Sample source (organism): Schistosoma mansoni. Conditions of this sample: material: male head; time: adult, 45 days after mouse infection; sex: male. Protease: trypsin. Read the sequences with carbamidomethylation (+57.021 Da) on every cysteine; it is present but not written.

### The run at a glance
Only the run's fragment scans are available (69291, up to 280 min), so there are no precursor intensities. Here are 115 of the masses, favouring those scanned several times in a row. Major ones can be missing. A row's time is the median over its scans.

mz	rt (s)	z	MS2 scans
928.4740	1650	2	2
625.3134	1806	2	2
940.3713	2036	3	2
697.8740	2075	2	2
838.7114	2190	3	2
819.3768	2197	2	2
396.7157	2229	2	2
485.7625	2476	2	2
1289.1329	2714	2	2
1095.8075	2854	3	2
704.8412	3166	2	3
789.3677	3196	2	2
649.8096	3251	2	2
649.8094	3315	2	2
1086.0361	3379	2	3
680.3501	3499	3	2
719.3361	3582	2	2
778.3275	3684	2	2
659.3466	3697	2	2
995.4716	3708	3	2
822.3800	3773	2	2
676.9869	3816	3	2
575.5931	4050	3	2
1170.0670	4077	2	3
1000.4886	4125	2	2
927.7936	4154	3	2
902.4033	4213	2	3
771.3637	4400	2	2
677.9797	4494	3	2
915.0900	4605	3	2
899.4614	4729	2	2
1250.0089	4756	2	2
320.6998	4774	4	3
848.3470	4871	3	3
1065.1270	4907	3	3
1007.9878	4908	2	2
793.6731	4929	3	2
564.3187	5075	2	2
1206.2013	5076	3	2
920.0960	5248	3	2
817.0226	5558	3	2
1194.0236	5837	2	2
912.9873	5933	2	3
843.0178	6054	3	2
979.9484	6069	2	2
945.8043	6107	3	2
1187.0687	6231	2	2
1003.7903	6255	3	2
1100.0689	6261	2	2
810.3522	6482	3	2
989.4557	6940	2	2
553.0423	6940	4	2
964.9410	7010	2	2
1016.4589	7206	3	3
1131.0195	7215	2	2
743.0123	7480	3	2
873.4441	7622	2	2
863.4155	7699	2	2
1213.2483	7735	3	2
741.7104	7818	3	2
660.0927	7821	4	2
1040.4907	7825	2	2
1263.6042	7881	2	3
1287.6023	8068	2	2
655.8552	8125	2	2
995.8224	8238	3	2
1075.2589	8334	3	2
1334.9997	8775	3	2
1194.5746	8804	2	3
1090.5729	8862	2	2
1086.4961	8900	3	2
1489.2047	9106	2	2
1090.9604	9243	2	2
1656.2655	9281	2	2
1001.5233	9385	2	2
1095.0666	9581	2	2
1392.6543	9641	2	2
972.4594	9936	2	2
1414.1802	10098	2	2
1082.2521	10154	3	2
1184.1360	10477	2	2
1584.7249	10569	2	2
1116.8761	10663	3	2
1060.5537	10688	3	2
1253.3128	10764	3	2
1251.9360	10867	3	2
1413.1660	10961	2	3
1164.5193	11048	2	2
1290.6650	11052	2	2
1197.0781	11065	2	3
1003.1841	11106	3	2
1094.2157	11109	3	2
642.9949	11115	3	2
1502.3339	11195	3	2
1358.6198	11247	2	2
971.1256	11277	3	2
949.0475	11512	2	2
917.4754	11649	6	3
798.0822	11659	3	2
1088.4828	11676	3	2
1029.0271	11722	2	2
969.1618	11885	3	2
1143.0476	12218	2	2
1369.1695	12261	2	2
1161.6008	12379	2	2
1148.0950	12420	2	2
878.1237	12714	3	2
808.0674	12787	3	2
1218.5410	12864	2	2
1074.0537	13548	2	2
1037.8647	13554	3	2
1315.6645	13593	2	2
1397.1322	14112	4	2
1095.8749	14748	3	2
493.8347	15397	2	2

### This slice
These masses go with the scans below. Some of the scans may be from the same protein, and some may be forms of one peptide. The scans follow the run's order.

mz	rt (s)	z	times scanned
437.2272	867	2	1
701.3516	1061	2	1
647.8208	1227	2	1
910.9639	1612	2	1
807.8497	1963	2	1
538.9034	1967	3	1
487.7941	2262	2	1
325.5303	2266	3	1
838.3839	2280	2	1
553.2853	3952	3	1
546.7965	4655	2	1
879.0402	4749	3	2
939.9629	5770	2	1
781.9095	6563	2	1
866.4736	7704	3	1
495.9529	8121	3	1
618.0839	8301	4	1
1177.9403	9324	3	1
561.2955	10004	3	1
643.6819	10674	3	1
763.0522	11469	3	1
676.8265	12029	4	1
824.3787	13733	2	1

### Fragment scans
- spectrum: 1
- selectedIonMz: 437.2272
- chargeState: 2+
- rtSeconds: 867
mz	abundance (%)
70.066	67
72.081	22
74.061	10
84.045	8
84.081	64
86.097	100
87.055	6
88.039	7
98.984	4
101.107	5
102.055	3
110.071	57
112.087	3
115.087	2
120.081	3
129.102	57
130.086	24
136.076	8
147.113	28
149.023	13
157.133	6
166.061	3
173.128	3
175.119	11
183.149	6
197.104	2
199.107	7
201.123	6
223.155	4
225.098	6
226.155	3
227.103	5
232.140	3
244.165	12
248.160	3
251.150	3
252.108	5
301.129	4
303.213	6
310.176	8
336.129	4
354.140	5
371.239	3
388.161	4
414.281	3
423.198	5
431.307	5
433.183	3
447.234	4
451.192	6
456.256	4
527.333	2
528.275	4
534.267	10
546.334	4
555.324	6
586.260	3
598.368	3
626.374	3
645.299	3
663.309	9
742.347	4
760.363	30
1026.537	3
Fragment matches: imm. P at 70.066; imm. E-H2O at 84.045; imm. K-NH3 at 84.081; imm. L/I at 86.097; imm. K at 101.107; imm. E at 102.055; imm. H at 110.071; y1-H2O at 129.102; y1-NH3 at 130.086; imm. Y at 136.076; y1 at 147.113; a2 at 183.149; int(SH-CO) at 197.104; int(PE-CO) at 199.107; int(SH) at 225.098; int(PE) at 227.103; int(HY) at 301.129; y2 at 310.176; int(ESH-H2O) at 336.129; int(ESH) at 354.140; int(SHY) at 388.161; y3 at 447.234; int(PESH) at 451.192; y4 at 534.267; y5-H2O at 645.299; y5 at 663.309; y6-H2O at 742.347; y6 at 760.363
Top candidate: LPESHYK [confident, 99%]
From: Doublecortin domain-containing protein (A0A3Q0KS32)

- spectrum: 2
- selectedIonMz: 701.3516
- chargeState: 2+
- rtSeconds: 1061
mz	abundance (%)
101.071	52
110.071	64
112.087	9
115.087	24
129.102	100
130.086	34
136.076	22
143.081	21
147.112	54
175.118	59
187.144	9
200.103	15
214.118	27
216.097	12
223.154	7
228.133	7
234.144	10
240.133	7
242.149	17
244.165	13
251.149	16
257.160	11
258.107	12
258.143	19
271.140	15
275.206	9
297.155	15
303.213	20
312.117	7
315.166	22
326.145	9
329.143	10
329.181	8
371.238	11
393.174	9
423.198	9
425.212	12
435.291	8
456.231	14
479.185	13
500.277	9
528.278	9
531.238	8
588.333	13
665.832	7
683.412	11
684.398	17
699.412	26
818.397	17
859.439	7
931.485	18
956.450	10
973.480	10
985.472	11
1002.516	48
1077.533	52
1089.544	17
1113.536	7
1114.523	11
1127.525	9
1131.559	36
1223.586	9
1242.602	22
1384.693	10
Fragment matches: imm. Q at 101.071; imm. R-NH3 at 112.087; a2 at 115.087; y1-H2O at 129.102; y1-NH3 at 130.086; b2 at 143.081; y1 at 147.112; y2-H2O at 257.160; y2-NH3 at 258.143; b3 at 271.140; int(AQE) at 329.143; int(IERE) at 528.278; y11(2+) at 665.832; y6 at 818.397; y7 at 931.485; y8 at 1002.516; y9-H2O at 1113.536; y9-NH3 at 1114.523; b10 at 1127.525; y9 at 1131.559; y10-NH3 at 1242.602
Top candidate: AAQEAIEREEQK [confident, 99%]
From: Eukaryotic translation initiation factor 3 subunit A (A0A3Q0KBG3)
Probable second peptide in the scan: VNTLNCPNNVKK/2 at m/z 700.87, with b2 at 214.118; y2 at 275.206; b3 at 315.166; y6 at 699.412; y7 at 859.439; y8 at 973.480

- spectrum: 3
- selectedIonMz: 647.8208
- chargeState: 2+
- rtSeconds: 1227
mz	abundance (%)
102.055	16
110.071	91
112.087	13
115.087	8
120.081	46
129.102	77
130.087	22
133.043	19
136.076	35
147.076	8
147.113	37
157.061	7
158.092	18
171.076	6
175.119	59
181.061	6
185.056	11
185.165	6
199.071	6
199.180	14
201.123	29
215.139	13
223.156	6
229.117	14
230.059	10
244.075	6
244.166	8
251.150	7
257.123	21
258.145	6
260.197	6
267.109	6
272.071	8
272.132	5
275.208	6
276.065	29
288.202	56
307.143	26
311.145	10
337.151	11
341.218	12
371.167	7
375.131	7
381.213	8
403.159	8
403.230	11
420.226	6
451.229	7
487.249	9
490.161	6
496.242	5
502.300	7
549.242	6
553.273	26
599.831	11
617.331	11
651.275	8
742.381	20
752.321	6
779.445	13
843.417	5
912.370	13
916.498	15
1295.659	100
Fragment matches: imm. E at 102.055; imm. R-NH3 at 112.087; imm. Y at 136.076; y1-NH3 at 158.092; y1 at 175.119; a2 at 199.180; y2-NH3 at 272.132; y4 at 553.273; y5-NH3 at 651.275; b6 at 742.381; b7 at 843.417; y7 at 912.370
Top candidate: IIRDEDTYNR [probable, 90%]
From: GATA zinc finger domain-containing protein 14-like (G4VRD2)

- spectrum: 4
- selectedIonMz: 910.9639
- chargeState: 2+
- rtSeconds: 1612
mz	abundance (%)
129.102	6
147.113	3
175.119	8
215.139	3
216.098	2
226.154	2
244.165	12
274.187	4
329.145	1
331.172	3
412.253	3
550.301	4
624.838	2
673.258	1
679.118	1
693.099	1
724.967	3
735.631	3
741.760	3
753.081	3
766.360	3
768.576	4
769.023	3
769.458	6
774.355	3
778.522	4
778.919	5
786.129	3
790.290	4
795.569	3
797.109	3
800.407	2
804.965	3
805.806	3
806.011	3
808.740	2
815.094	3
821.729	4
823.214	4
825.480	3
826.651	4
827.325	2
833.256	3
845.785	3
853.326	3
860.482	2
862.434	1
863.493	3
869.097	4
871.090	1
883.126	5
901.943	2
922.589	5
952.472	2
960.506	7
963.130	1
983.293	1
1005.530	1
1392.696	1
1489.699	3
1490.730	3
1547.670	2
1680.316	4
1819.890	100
Fragment matches: y1-H2O at 129.102; y1 at 147.113; b2 at 215.139; y2-H2O at 226.154; y2 at 244.165; y4 at 412.253; y9-NH3 at 960.506; b16-NH3 at 1489.699
Top candidate: ITGGTGSGVNHNVTNPAPK [possible, 60%]; another sequence or form [possible, 40%]
From: Serine/threonine kinase (A0A3Q0KQK0), if the peptide is right

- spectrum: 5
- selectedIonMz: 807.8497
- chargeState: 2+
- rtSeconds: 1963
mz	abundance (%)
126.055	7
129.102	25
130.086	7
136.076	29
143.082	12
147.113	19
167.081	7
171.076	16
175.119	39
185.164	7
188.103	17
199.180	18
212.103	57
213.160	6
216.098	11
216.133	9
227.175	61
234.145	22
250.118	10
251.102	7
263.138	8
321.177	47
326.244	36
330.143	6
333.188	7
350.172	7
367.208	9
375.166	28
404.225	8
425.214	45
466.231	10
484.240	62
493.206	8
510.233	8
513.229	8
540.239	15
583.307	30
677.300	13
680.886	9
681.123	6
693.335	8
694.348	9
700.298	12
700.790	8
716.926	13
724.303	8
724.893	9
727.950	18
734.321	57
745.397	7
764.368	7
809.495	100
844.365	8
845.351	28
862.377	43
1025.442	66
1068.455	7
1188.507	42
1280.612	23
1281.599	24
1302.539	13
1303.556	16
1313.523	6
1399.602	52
Fragment matches: imm. Y at 136.076; y1 at 175.119; a2 at 188.103; b2 at 216.098; int(PNY) at 375.166; y3 at 425.214; y8(2+) at 513.229; y4 at 540.239; y5 at 677.300; y11(2+) at 700.298; y6 at 734.321; y7-H2O at 844.365; y7-NH3 at 845.351; y7 at 862.377; y8 at 1025.442; y9 at 1188.507; y10 at 1302.539; y11 at 1399.602
Top candidate: NTPNYYQGHDYSR [confident, 99%]
From: FFD domain-containing protein (A0A5K4F8M9)

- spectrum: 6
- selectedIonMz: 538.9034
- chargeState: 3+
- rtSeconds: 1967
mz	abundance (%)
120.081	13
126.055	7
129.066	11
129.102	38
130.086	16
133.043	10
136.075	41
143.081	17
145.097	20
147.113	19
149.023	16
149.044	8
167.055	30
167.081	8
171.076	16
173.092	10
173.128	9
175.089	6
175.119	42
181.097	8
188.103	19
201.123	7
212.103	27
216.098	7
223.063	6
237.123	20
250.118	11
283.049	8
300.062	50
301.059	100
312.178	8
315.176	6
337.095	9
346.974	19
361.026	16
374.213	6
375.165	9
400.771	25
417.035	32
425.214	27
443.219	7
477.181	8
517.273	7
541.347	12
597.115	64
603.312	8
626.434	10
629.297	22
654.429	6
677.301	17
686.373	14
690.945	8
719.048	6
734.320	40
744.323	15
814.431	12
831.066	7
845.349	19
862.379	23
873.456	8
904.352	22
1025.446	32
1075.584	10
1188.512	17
The same neutral mass as scan 5, in a different charge state and at about the same time. Recurring here: that scan's b2, y1, y3, y5, y6, y7, y8 and y9.
Fragment matches: imm. Y at 136.075; y1 at 175.119; a2 at 188.103; b2 at 216.098; int(PNY) at 375.165; y3 at 425.214; y5 at 677.301; y6 at 734.320; y7-NH3 at 845.349; y7 at 862.379; y8 at 1025.446; y9 at 1188.512
Top candidate: NTPNYYQGHDYSR [confident, 99%]
From: FFD domain-containing protein (A0A5K4F8M9)
Probable second peptide in the scan: TACDWMHR/2 at m/z 538.72, with b2 at 173.092; y2 at 312.178; y3 at 443.219; y4 at 629.297; y5 at 744.323; y6 at 904.352

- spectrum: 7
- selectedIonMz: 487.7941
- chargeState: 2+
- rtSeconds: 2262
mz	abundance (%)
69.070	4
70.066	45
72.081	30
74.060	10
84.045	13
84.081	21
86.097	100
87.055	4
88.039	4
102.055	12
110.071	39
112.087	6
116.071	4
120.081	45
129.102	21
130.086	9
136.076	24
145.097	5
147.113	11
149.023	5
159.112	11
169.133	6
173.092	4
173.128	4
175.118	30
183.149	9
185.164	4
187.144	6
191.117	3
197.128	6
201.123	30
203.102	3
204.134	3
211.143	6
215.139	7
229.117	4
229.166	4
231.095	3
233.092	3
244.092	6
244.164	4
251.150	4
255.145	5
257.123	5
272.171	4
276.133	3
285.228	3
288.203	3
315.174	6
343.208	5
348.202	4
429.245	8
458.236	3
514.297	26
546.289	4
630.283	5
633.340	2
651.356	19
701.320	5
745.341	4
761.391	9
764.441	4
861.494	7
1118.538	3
Fragment matches: imm. P at 70.066; imm. E-H2O at 84.045; imm. L/I at 86.097; imm. E at 102.055; imm. H at 110.071; imm. R-NH3 at 112.087; y1 at 175.118; a2 at 183.149; b2 at 211.143; int(LH) at 251.150; int(PLH) at 348.202; y4 at 514.297; y5-H2O at 633.340; y5 at 651.356; y6 at 764.441; y7 at 861.494
Top candidate: IPLHPLER [confident, 99%]
From: Subfamily A1A unassigned peptidase (A01 family) (A0A3Q0KCZ1)

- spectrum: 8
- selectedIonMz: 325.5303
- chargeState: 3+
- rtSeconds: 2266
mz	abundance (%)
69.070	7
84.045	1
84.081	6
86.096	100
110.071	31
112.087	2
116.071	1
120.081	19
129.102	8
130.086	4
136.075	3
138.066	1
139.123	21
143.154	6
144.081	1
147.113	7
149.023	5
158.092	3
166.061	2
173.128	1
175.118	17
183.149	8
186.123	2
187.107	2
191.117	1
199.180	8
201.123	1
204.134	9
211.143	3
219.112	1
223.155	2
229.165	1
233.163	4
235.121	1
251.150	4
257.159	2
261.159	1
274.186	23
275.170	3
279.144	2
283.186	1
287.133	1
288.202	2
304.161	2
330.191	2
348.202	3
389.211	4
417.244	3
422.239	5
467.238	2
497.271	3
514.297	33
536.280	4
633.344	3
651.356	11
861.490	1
The same neutral mass as scan 7, at another charge and at about the same time. The peaks in common include scan 7's b2, y1, y4, y5 and y7.
Fragment matches: imm. E-H2O at 84.045; imm. L/I at 86.096; imm. H at 110.071; imm. R-NH3 at 112.087; y1-NH3 at 158.092; y1 at 175.118; a2 at 183.149; b2 at 211.143; int(LH-CO) at 223.155; int(LH) at 251.150; y2-NH3 at 287.133; y2 at 304.161; int(PLH) at 348.202; y3 at 417.244; y4-NH3 at 497.271; y4 at 514.297; y5-H2O at 633.344; y5 at 651.356; y7 at 861.490
Top candidate: IPLHPLER [confident, 99%]
From: Subfamily A1A unassigned peptidase (A01 family) (A0A3Q0KCZ1)

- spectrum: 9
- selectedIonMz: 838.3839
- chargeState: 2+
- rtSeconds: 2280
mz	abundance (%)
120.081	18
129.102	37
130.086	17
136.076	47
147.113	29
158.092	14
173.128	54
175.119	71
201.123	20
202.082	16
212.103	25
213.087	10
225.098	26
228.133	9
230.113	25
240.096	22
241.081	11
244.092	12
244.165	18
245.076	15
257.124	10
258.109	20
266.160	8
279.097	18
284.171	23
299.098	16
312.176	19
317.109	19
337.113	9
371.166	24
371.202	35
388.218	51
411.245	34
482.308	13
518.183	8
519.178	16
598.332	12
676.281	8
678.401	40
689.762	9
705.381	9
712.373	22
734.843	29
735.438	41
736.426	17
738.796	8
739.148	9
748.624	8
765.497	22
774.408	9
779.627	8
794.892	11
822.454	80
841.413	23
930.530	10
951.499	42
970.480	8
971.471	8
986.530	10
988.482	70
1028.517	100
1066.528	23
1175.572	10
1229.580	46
Fragment matches: imm. F at 120.081; y1-H2O at 129.102; y1-NH3 at 130.086; y1 at 147.113; a2 at 158.092; y2-H2O at 266.160; y2 at 284.171; y3 at 371.202; y5 at 598.332; y6 at 712.373; y7 at 841.413; y8-H2O at 970.480; y8 at 988.482
Top candidate: ANSNDSVFENNISHK [confident, 99%]
From: Putative syntaxin (A0A3Q0KTH8)

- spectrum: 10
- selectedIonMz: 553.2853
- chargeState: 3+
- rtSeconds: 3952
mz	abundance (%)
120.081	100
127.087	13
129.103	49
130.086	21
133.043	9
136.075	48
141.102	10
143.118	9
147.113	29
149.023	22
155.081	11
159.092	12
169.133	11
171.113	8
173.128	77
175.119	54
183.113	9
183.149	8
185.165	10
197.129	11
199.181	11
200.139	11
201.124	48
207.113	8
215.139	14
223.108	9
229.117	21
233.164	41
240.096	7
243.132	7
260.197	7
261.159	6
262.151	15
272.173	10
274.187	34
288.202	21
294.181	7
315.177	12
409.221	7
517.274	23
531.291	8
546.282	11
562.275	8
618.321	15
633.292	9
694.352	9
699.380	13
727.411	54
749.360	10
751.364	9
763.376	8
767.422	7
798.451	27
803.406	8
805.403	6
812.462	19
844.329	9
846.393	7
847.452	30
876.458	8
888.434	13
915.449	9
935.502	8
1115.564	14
Fragment matches: imm. F at 120.081; a2 at 173.128; y1 at 175.119; b2-H2O at 183.113; b2 at 201.124; y5 at 517.274; y11-H2O(2+) at 546.282; y7 at 727.411; y8 at 798.451; y9 at 935.502
Top candidate: SLFSNSSHAPLPTSGR [probable, 90%]
From: FFD domain-containing protein (A0A5K4F8M9)

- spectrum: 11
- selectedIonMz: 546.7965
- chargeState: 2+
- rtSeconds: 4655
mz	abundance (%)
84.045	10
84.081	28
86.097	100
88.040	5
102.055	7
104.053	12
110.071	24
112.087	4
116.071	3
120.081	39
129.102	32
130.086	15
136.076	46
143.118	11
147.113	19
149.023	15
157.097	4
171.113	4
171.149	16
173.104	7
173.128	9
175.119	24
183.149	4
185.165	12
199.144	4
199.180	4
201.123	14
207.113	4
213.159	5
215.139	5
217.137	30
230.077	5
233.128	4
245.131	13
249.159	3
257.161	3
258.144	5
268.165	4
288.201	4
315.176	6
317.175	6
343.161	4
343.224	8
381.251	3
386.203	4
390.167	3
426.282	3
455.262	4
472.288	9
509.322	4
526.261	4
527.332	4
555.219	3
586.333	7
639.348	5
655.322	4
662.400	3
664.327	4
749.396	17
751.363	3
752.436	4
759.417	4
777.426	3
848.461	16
Fragment matches: imm. L/I at 86.097; imm. M at 104.053; imm. R-NH3 at 112.087; imm. Y at 136.076; int(SL-CO) at 173.128; y1 at 175.119; int(LV-CO) at 185.165; int(SL) at 201.123; int(LV) at 213.159; a2 at 217.137; b2 at 245.131; y2 at 288.201; y4-NH3 at 455.262; y4 at 472.288; y5 at 586.333; y6 at 749.396; y7 at 848.461
Top candidate: MLVYNPSLR [confident, 99%]
From: Serine/threonine kinase (A0A3Q0KQK0)

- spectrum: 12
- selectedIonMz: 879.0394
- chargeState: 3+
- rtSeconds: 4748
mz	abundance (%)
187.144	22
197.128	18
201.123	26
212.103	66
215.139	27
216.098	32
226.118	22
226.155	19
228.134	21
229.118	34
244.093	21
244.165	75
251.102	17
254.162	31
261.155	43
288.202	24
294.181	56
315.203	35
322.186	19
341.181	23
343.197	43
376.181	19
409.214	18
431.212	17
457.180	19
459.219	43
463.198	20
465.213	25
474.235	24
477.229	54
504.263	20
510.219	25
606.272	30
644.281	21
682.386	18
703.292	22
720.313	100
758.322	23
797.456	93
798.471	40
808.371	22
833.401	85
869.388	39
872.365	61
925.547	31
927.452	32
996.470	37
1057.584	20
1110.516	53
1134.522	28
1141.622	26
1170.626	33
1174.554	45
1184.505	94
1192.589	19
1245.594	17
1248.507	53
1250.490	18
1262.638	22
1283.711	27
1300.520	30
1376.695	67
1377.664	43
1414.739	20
Fragment matches: b2 at 254.162; y2 at 261.155; y3 at 376.181; y4-H2O at 459.219; y4 at 477.229; b8(2+) at 510.219; y5 at 606.272; b5 at 644.281; y6-NH3 at 703.292; y6 at 720.313; b6 at 758.322; b7-CH4SO at 808.371; y7 at 833.401; b7 at 872.365; y8 at 996.470; y9 at 1110.516; b10-CH4SO at 1184.505; b10 at 1248.507
Top candidate: RPENM[Oxidation]NNFNDYNNYINETDNK [confident, 99%]
From: Doublecortin domain-containing protein (A0A3Q0KS32)

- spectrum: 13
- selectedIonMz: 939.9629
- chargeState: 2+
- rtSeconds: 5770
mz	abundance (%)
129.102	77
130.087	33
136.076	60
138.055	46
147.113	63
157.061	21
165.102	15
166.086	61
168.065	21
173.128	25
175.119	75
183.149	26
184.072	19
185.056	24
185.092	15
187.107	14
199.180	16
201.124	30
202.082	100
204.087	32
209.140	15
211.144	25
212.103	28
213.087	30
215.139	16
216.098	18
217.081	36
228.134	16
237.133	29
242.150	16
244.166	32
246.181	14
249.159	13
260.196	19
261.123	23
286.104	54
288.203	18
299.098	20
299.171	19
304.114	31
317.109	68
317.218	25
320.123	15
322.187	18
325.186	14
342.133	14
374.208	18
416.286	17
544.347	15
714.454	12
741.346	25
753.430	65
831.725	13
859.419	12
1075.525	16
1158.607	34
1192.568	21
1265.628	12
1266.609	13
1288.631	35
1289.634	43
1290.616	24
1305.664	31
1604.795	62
Fragment matches: y1-H2O at 129.102; y1-NH3 at 130.087; y1 at 147.113; b2-H2O at 184.072; b2-NH3 at 185.056; b2 at 202.082; y2 at 246.181; b3-H2O at 299.098; int(QGL) at 299.171; b3 at 317.109; y3 at 317.218; y4 at 416.286; y5 at 544.347; y7 at 714.454; y12 at 1158.607
Top candidate: NSDVGTFSDGGQGLQVAVK [confident, 99%]
From: Serine/threonine kinase (A0A3Q0KQK0)

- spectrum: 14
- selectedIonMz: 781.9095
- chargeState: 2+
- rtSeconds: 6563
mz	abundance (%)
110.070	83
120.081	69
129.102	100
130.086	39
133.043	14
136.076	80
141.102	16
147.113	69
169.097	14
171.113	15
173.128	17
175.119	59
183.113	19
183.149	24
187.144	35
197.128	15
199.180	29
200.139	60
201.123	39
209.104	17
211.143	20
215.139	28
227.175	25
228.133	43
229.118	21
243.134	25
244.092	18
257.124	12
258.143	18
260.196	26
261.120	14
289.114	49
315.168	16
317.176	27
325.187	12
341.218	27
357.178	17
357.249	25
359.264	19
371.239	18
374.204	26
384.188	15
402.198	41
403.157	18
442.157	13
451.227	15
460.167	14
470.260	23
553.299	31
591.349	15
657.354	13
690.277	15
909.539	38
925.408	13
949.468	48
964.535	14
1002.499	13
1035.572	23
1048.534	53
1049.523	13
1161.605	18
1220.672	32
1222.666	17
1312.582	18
Fragment matches: y1-H2O at 129.102; y1-NH3 at 130.086; y1 at 147.113; y2 at 260.196; a3 at 261.120; b3 at 289.114; int(SNL) at 315.168; int(NLL) at 341.218; y3 at 359.264; a4 at 374.204; b4-H2O at 384.188; b4 at 402.198; int(NEDT) at 460.167; y5 at 591.349; y8 at 949.468; y9 at 1048.534
Top candidate: SSNLLVNEDTMVLK [confident, 99%]
From: Serine/threonine kinase (A0A3Q0KQK0)

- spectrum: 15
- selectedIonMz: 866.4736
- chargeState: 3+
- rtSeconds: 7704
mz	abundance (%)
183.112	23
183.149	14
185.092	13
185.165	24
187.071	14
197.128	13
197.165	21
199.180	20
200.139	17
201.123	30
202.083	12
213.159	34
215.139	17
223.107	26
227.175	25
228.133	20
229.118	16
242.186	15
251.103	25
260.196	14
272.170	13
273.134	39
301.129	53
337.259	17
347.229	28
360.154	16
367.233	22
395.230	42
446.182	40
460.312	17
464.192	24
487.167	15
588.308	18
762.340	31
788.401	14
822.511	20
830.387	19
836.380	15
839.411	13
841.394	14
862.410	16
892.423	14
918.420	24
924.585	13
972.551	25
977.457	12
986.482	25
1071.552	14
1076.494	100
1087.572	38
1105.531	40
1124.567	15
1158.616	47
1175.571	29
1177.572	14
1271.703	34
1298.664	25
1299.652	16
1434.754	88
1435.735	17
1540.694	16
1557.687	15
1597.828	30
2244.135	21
Fragment matches: b2 at 242.186; y2 at 260.196; b3-H2O at 337.259; y3 at 347.229; y4 at 460.312; y8 at 924.585; y18(2+) at 1071.552
Top candidate: KLITYGEEFNHNQVHTLLLSLK [probable, 90%]
From: Doublecortin domain-containing protein (A0A3Q0KS32)

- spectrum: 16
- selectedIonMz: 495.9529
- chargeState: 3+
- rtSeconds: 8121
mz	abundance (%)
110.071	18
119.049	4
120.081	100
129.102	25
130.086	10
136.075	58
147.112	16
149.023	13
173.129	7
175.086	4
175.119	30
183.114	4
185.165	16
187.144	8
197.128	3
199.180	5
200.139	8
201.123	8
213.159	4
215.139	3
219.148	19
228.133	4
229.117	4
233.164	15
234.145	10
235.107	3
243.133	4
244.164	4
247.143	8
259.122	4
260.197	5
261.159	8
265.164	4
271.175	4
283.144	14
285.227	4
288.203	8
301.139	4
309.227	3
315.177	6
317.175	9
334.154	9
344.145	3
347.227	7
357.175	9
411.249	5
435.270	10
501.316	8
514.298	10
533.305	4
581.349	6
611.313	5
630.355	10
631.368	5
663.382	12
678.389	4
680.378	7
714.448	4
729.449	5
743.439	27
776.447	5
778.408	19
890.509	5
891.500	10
Fragment matches: none made
Top candidate: no confident match

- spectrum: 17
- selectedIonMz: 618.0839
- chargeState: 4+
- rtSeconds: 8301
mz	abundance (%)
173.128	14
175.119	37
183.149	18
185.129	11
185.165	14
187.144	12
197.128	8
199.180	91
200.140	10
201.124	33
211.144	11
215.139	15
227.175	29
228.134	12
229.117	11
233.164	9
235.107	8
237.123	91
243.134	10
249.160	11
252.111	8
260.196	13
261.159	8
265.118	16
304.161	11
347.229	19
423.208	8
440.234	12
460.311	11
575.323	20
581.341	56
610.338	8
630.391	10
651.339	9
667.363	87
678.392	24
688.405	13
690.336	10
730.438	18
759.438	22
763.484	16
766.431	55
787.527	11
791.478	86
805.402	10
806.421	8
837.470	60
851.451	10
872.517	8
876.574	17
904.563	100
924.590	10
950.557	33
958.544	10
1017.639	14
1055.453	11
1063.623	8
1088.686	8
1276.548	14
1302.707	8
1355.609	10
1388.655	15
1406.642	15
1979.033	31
Against scan 15, the neutral mass is about 128.09 Da lighter. The peaks in common include that scan's y2, y3, y4 and y8.
Fragment matches: a2 at 199.180; b2 at 227.175; y2 at 260.196; y3 at 347.229; y4 at 460.311; y7 at 787.527; y8 at 924.590; y17 at 1979.033
Top candidate: LITYGEEFNHNQVHTLLLSLK [probable, 90%]
From: Doublecortin domain-containing protein (A0A3Q0KS32)

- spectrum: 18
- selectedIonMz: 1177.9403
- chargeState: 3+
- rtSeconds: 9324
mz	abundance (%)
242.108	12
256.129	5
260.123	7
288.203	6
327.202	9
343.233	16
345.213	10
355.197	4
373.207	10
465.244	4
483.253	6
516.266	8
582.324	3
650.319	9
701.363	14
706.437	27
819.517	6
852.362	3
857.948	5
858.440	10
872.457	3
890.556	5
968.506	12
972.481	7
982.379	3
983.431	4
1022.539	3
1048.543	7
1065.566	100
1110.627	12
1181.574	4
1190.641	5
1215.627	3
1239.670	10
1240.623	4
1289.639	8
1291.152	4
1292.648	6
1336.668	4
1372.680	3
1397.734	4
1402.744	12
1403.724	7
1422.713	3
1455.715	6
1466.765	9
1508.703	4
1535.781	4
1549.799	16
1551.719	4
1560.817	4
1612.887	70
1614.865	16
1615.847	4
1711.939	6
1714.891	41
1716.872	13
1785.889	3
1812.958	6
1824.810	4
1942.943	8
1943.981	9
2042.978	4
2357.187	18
Fragment matches: b3 at 327.202; b5-H2O at 483.253; b6-H2O at 582.324; y6 at 701.363; y17(2+) at 857.948; y9 at 968.506; y20(2+) at 972.481; y10-NH3 at 1048.543; y10 at 1065.566; y12 at 1289.639; y27(2+) at 1336.668; y13 at 1402.744; y29(2+) at 1466.765; y15 at 1560.817; y17 at 1714.891; y34(2+) at 1716.872; y18 at 1785.889; y20 at 1943.981
Top candidate: VVQSSVFLNEDSAIVSAAPGSALSHPPGLPVNESR [probable, 90%]
From: FFD domain-containing protein (A0A5K4F8M9)

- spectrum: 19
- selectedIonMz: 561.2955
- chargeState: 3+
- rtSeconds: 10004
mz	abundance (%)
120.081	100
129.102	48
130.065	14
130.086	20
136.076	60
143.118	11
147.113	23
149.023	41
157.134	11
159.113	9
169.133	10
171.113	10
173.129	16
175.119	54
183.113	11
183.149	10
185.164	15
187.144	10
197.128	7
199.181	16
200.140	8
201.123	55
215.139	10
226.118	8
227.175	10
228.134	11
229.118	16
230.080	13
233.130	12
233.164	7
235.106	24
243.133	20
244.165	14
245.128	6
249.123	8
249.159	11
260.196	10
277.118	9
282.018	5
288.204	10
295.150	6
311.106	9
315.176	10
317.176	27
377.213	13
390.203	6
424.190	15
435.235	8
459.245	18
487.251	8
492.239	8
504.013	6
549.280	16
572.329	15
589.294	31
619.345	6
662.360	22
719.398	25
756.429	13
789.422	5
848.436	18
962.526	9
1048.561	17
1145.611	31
Fragment matches: imm. F at 120.081; imm. Y at 136.076; y1 at 175.119; a2 at 249.159; y2-NH3 at 295.150; int(IEF) at 390.203; b3 at 424.190; y3 at 459.245; y4 at 572.329; y5 at 719.398; y6 at 848.436; y8 at 1048.561; y9 at 1145.611
Top candidate: IYM[Oxidation]LPSIEFIFHR [confident, 99%]
From: Subfamily A1A unassigned peptidase (A01 family) (A0A3Q0KCZ1)

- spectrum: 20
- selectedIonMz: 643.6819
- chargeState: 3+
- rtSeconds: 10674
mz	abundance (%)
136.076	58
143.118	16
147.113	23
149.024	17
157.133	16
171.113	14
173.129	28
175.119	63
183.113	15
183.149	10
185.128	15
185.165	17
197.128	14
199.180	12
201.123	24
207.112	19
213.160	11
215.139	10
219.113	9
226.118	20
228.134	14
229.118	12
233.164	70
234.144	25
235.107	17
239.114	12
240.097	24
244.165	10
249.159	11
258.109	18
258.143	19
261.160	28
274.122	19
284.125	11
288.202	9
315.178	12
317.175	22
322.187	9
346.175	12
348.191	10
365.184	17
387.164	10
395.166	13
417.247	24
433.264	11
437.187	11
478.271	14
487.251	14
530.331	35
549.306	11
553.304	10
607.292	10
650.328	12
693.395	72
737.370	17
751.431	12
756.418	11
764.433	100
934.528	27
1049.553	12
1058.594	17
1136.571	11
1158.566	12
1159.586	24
Fragment matches: y1 at 147.113; a2 at 233.164; y2 at 234.144; b2 at 261.160; y3 at 365.184; y4 at 478.271; y5 at 549.306; y10 at 1058.594; b10-H2O at 1136.571
Top candidate: LFFPQHTPADLLALMSK [probable, 85%]; another sequence or form [unlikely, 15%]
From: Serine/threonine kinase (A0A3Q0KQK0)
Probable second peptide in the scan: EQFSTSISDGIAYIIER/3 at m/z 643.66, with y1 at 175.119; b2 at 258.109; y3 at 417.247; y4 at 530.331; y5 at 693.395; y6 at 764.433

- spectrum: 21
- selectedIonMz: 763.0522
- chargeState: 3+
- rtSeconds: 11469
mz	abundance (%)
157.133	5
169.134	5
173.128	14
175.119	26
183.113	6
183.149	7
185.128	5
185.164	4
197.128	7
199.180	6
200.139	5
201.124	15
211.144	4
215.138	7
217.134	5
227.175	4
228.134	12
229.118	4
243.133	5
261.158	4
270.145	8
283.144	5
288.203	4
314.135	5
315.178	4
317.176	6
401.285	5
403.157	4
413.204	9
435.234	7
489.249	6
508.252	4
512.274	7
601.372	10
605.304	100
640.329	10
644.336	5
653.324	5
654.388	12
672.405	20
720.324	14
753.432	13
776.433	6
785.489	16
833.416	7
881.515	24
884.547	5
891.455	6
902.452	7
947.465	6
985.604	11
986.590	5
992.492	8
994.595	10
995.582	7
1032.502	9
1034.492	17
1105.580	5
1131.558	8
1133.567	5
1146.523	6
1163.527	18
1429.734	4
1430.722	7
Fragment matches: none made
Top candidate: not identified

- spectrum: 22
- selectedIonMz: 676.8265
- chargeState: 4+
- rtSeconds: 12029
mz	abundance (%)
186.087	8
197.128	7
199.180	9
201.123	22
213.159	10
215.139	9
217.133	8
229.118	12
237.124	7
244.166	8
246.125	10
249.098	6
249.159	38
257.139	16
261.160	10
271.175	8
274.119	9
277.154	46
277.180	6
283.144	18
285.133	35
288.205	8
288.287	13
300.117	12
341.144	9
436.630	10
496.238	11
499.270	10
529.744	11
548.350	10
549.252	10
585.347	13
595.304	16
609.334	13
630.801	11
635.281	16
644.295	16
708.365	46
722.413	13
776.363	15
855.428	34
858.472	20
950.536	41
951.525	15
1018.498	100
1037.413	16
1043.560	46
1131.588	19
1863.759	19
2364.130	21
Fragment matches: none made
Top candidate: no reliable match

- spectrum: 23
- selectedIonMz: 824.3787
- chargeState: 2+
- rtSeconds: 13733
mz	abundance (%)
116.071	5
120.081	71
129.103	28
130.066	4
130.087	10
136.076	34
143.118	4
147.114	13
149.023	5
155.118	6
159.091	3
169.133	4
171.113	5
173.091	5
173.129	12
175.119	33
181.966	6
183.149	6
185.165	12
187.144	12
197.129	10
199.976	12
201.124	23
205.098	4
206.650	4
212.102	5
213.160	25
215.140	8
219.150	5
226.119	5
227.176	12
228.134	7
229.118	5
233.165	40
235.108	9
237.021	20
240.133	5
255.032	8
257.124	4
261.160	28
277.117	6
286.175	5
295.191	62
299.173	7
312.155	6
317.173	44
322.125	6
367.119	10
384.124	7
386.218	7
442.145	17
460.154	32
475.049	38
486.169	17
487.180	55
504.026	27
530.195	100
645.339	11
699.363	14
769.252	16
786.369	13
Fragment matches: none made
Top candidate: unidentified

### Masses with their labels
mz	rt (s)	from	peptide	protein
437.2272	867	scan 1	LPESHYK	Doublecortin domain-containing protein (A0A3Q0KS32)
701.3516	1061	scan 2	AAQEAIEREEQK	Eukaryotic translation initiation factor 3 subunit A (A0A3Q0KBG3)
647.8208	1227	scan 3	IIRDEDTYNR	GATA zinc finger domain-containing protein 14-like (G4VRD2)
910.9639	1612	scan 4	ITGGTGSGVNHNVTNPAPK (uncertain)	Serine/threonine kinase (A0A3Q0KQK0), if the peptide is right
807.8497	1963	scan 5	NTPNYYQGHDYSR	FFD domain-containing protein (A0A5K4F8M9)
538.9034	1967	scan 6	NTPNYYQGHDYSR	FFD domain-containing protein (A0A5K4F8M9)
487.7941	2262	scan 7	IPLHPLER	Subfamily A1A unassigned peptidase (A01 family) (A0A3Q0KCZ1)
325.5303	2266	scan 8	IPLHPLER	Subfamily A1A unassigned peptidase (A01 family) (A0A3Q0KCZ1)
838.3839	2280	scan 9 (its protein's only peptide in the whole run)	ANSNDSVFENNISHK	Putative syntaxin (A0A3Q0KTH8) (rests on one peptide)
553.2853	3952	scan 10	SLFSNSSHAPLPTSGR	FFD domain-containing protein (A0A5K4F8M9)
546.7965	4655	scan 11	MLVYNPSLR	Serine/threonine kinase (A0A3Q0KQK0)
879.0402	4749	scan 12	RPENM[Oxidation]NNFNDYNNYINETDNK	Doublecortin domain-containing protein (A0A3Q0KS32)
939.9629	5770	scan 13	NSDVGTFSDGGQGLQVAVK	Serine/threonine kinase (A0A3Q0KQK0)
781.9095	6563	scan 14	SSNLLVNEDTMVLK	Serine/threonine kinase (A0A3Q0KQK0)
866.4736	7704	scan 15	KLITYGEEFNHNQVHTLLLSLK	Doublecortin domain-containing protein (A0A3Q0KS32)
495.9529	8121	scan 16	unassigned	-
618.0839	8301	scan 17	LITYGEEFNHNQVHTLLLSLK	Doublecortin domain-containing protein (A0A3Q0KS32)
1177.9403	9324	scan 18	VVQSSVFLNEDSAIVSAAPGSALSHPPGLPVNESR	FFD domain-containing protein (A0A5K4F8M9)
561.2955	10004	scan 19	IYM[Oxidation]LPSIEFIFHR	Subfamily A1A unassigned peptidase (A01 family) (A0A3Q0KCZ1)
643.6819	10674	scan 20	LFFPQHTPADLLALMSK	Serine/threonine kinase (A0A3Q0KQK0)
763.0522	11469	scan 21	unassigned	-
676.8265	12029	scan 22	unassigned	-
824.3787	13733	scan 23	unassigned	-

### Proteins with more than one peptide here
- Scans 1, 12, 15 and 17: 4 peptides of Doublecortin domain-containing protein (A0A3Q0KS32). These scans cover residues 29-50, 121-127 and 365-385 of its 409 residues.
- Scans 5, 6, 10 and 18: 3 peptides of FFD domain-containing protein (A0A5K4F8M9). These scans cover residues 81-115, 253-265 and 453-468 of its 470 residues.
- Scans 7, 8 and 19: 2 peptides of Subfamily A1A unassigned peptidase (A01 family) (A0A3Q0KCZ1). These scans cover residues 20-27 and 308-320 of its 386 residues.
- Scans 11, 13, 14 and 20: 4 peptides of Serine/threonine kinase (A0A3Q0KQK0). These scans cover residues 117-135, 252-265 and 371-396 of its 640 residues. Scan 4 may belong here too.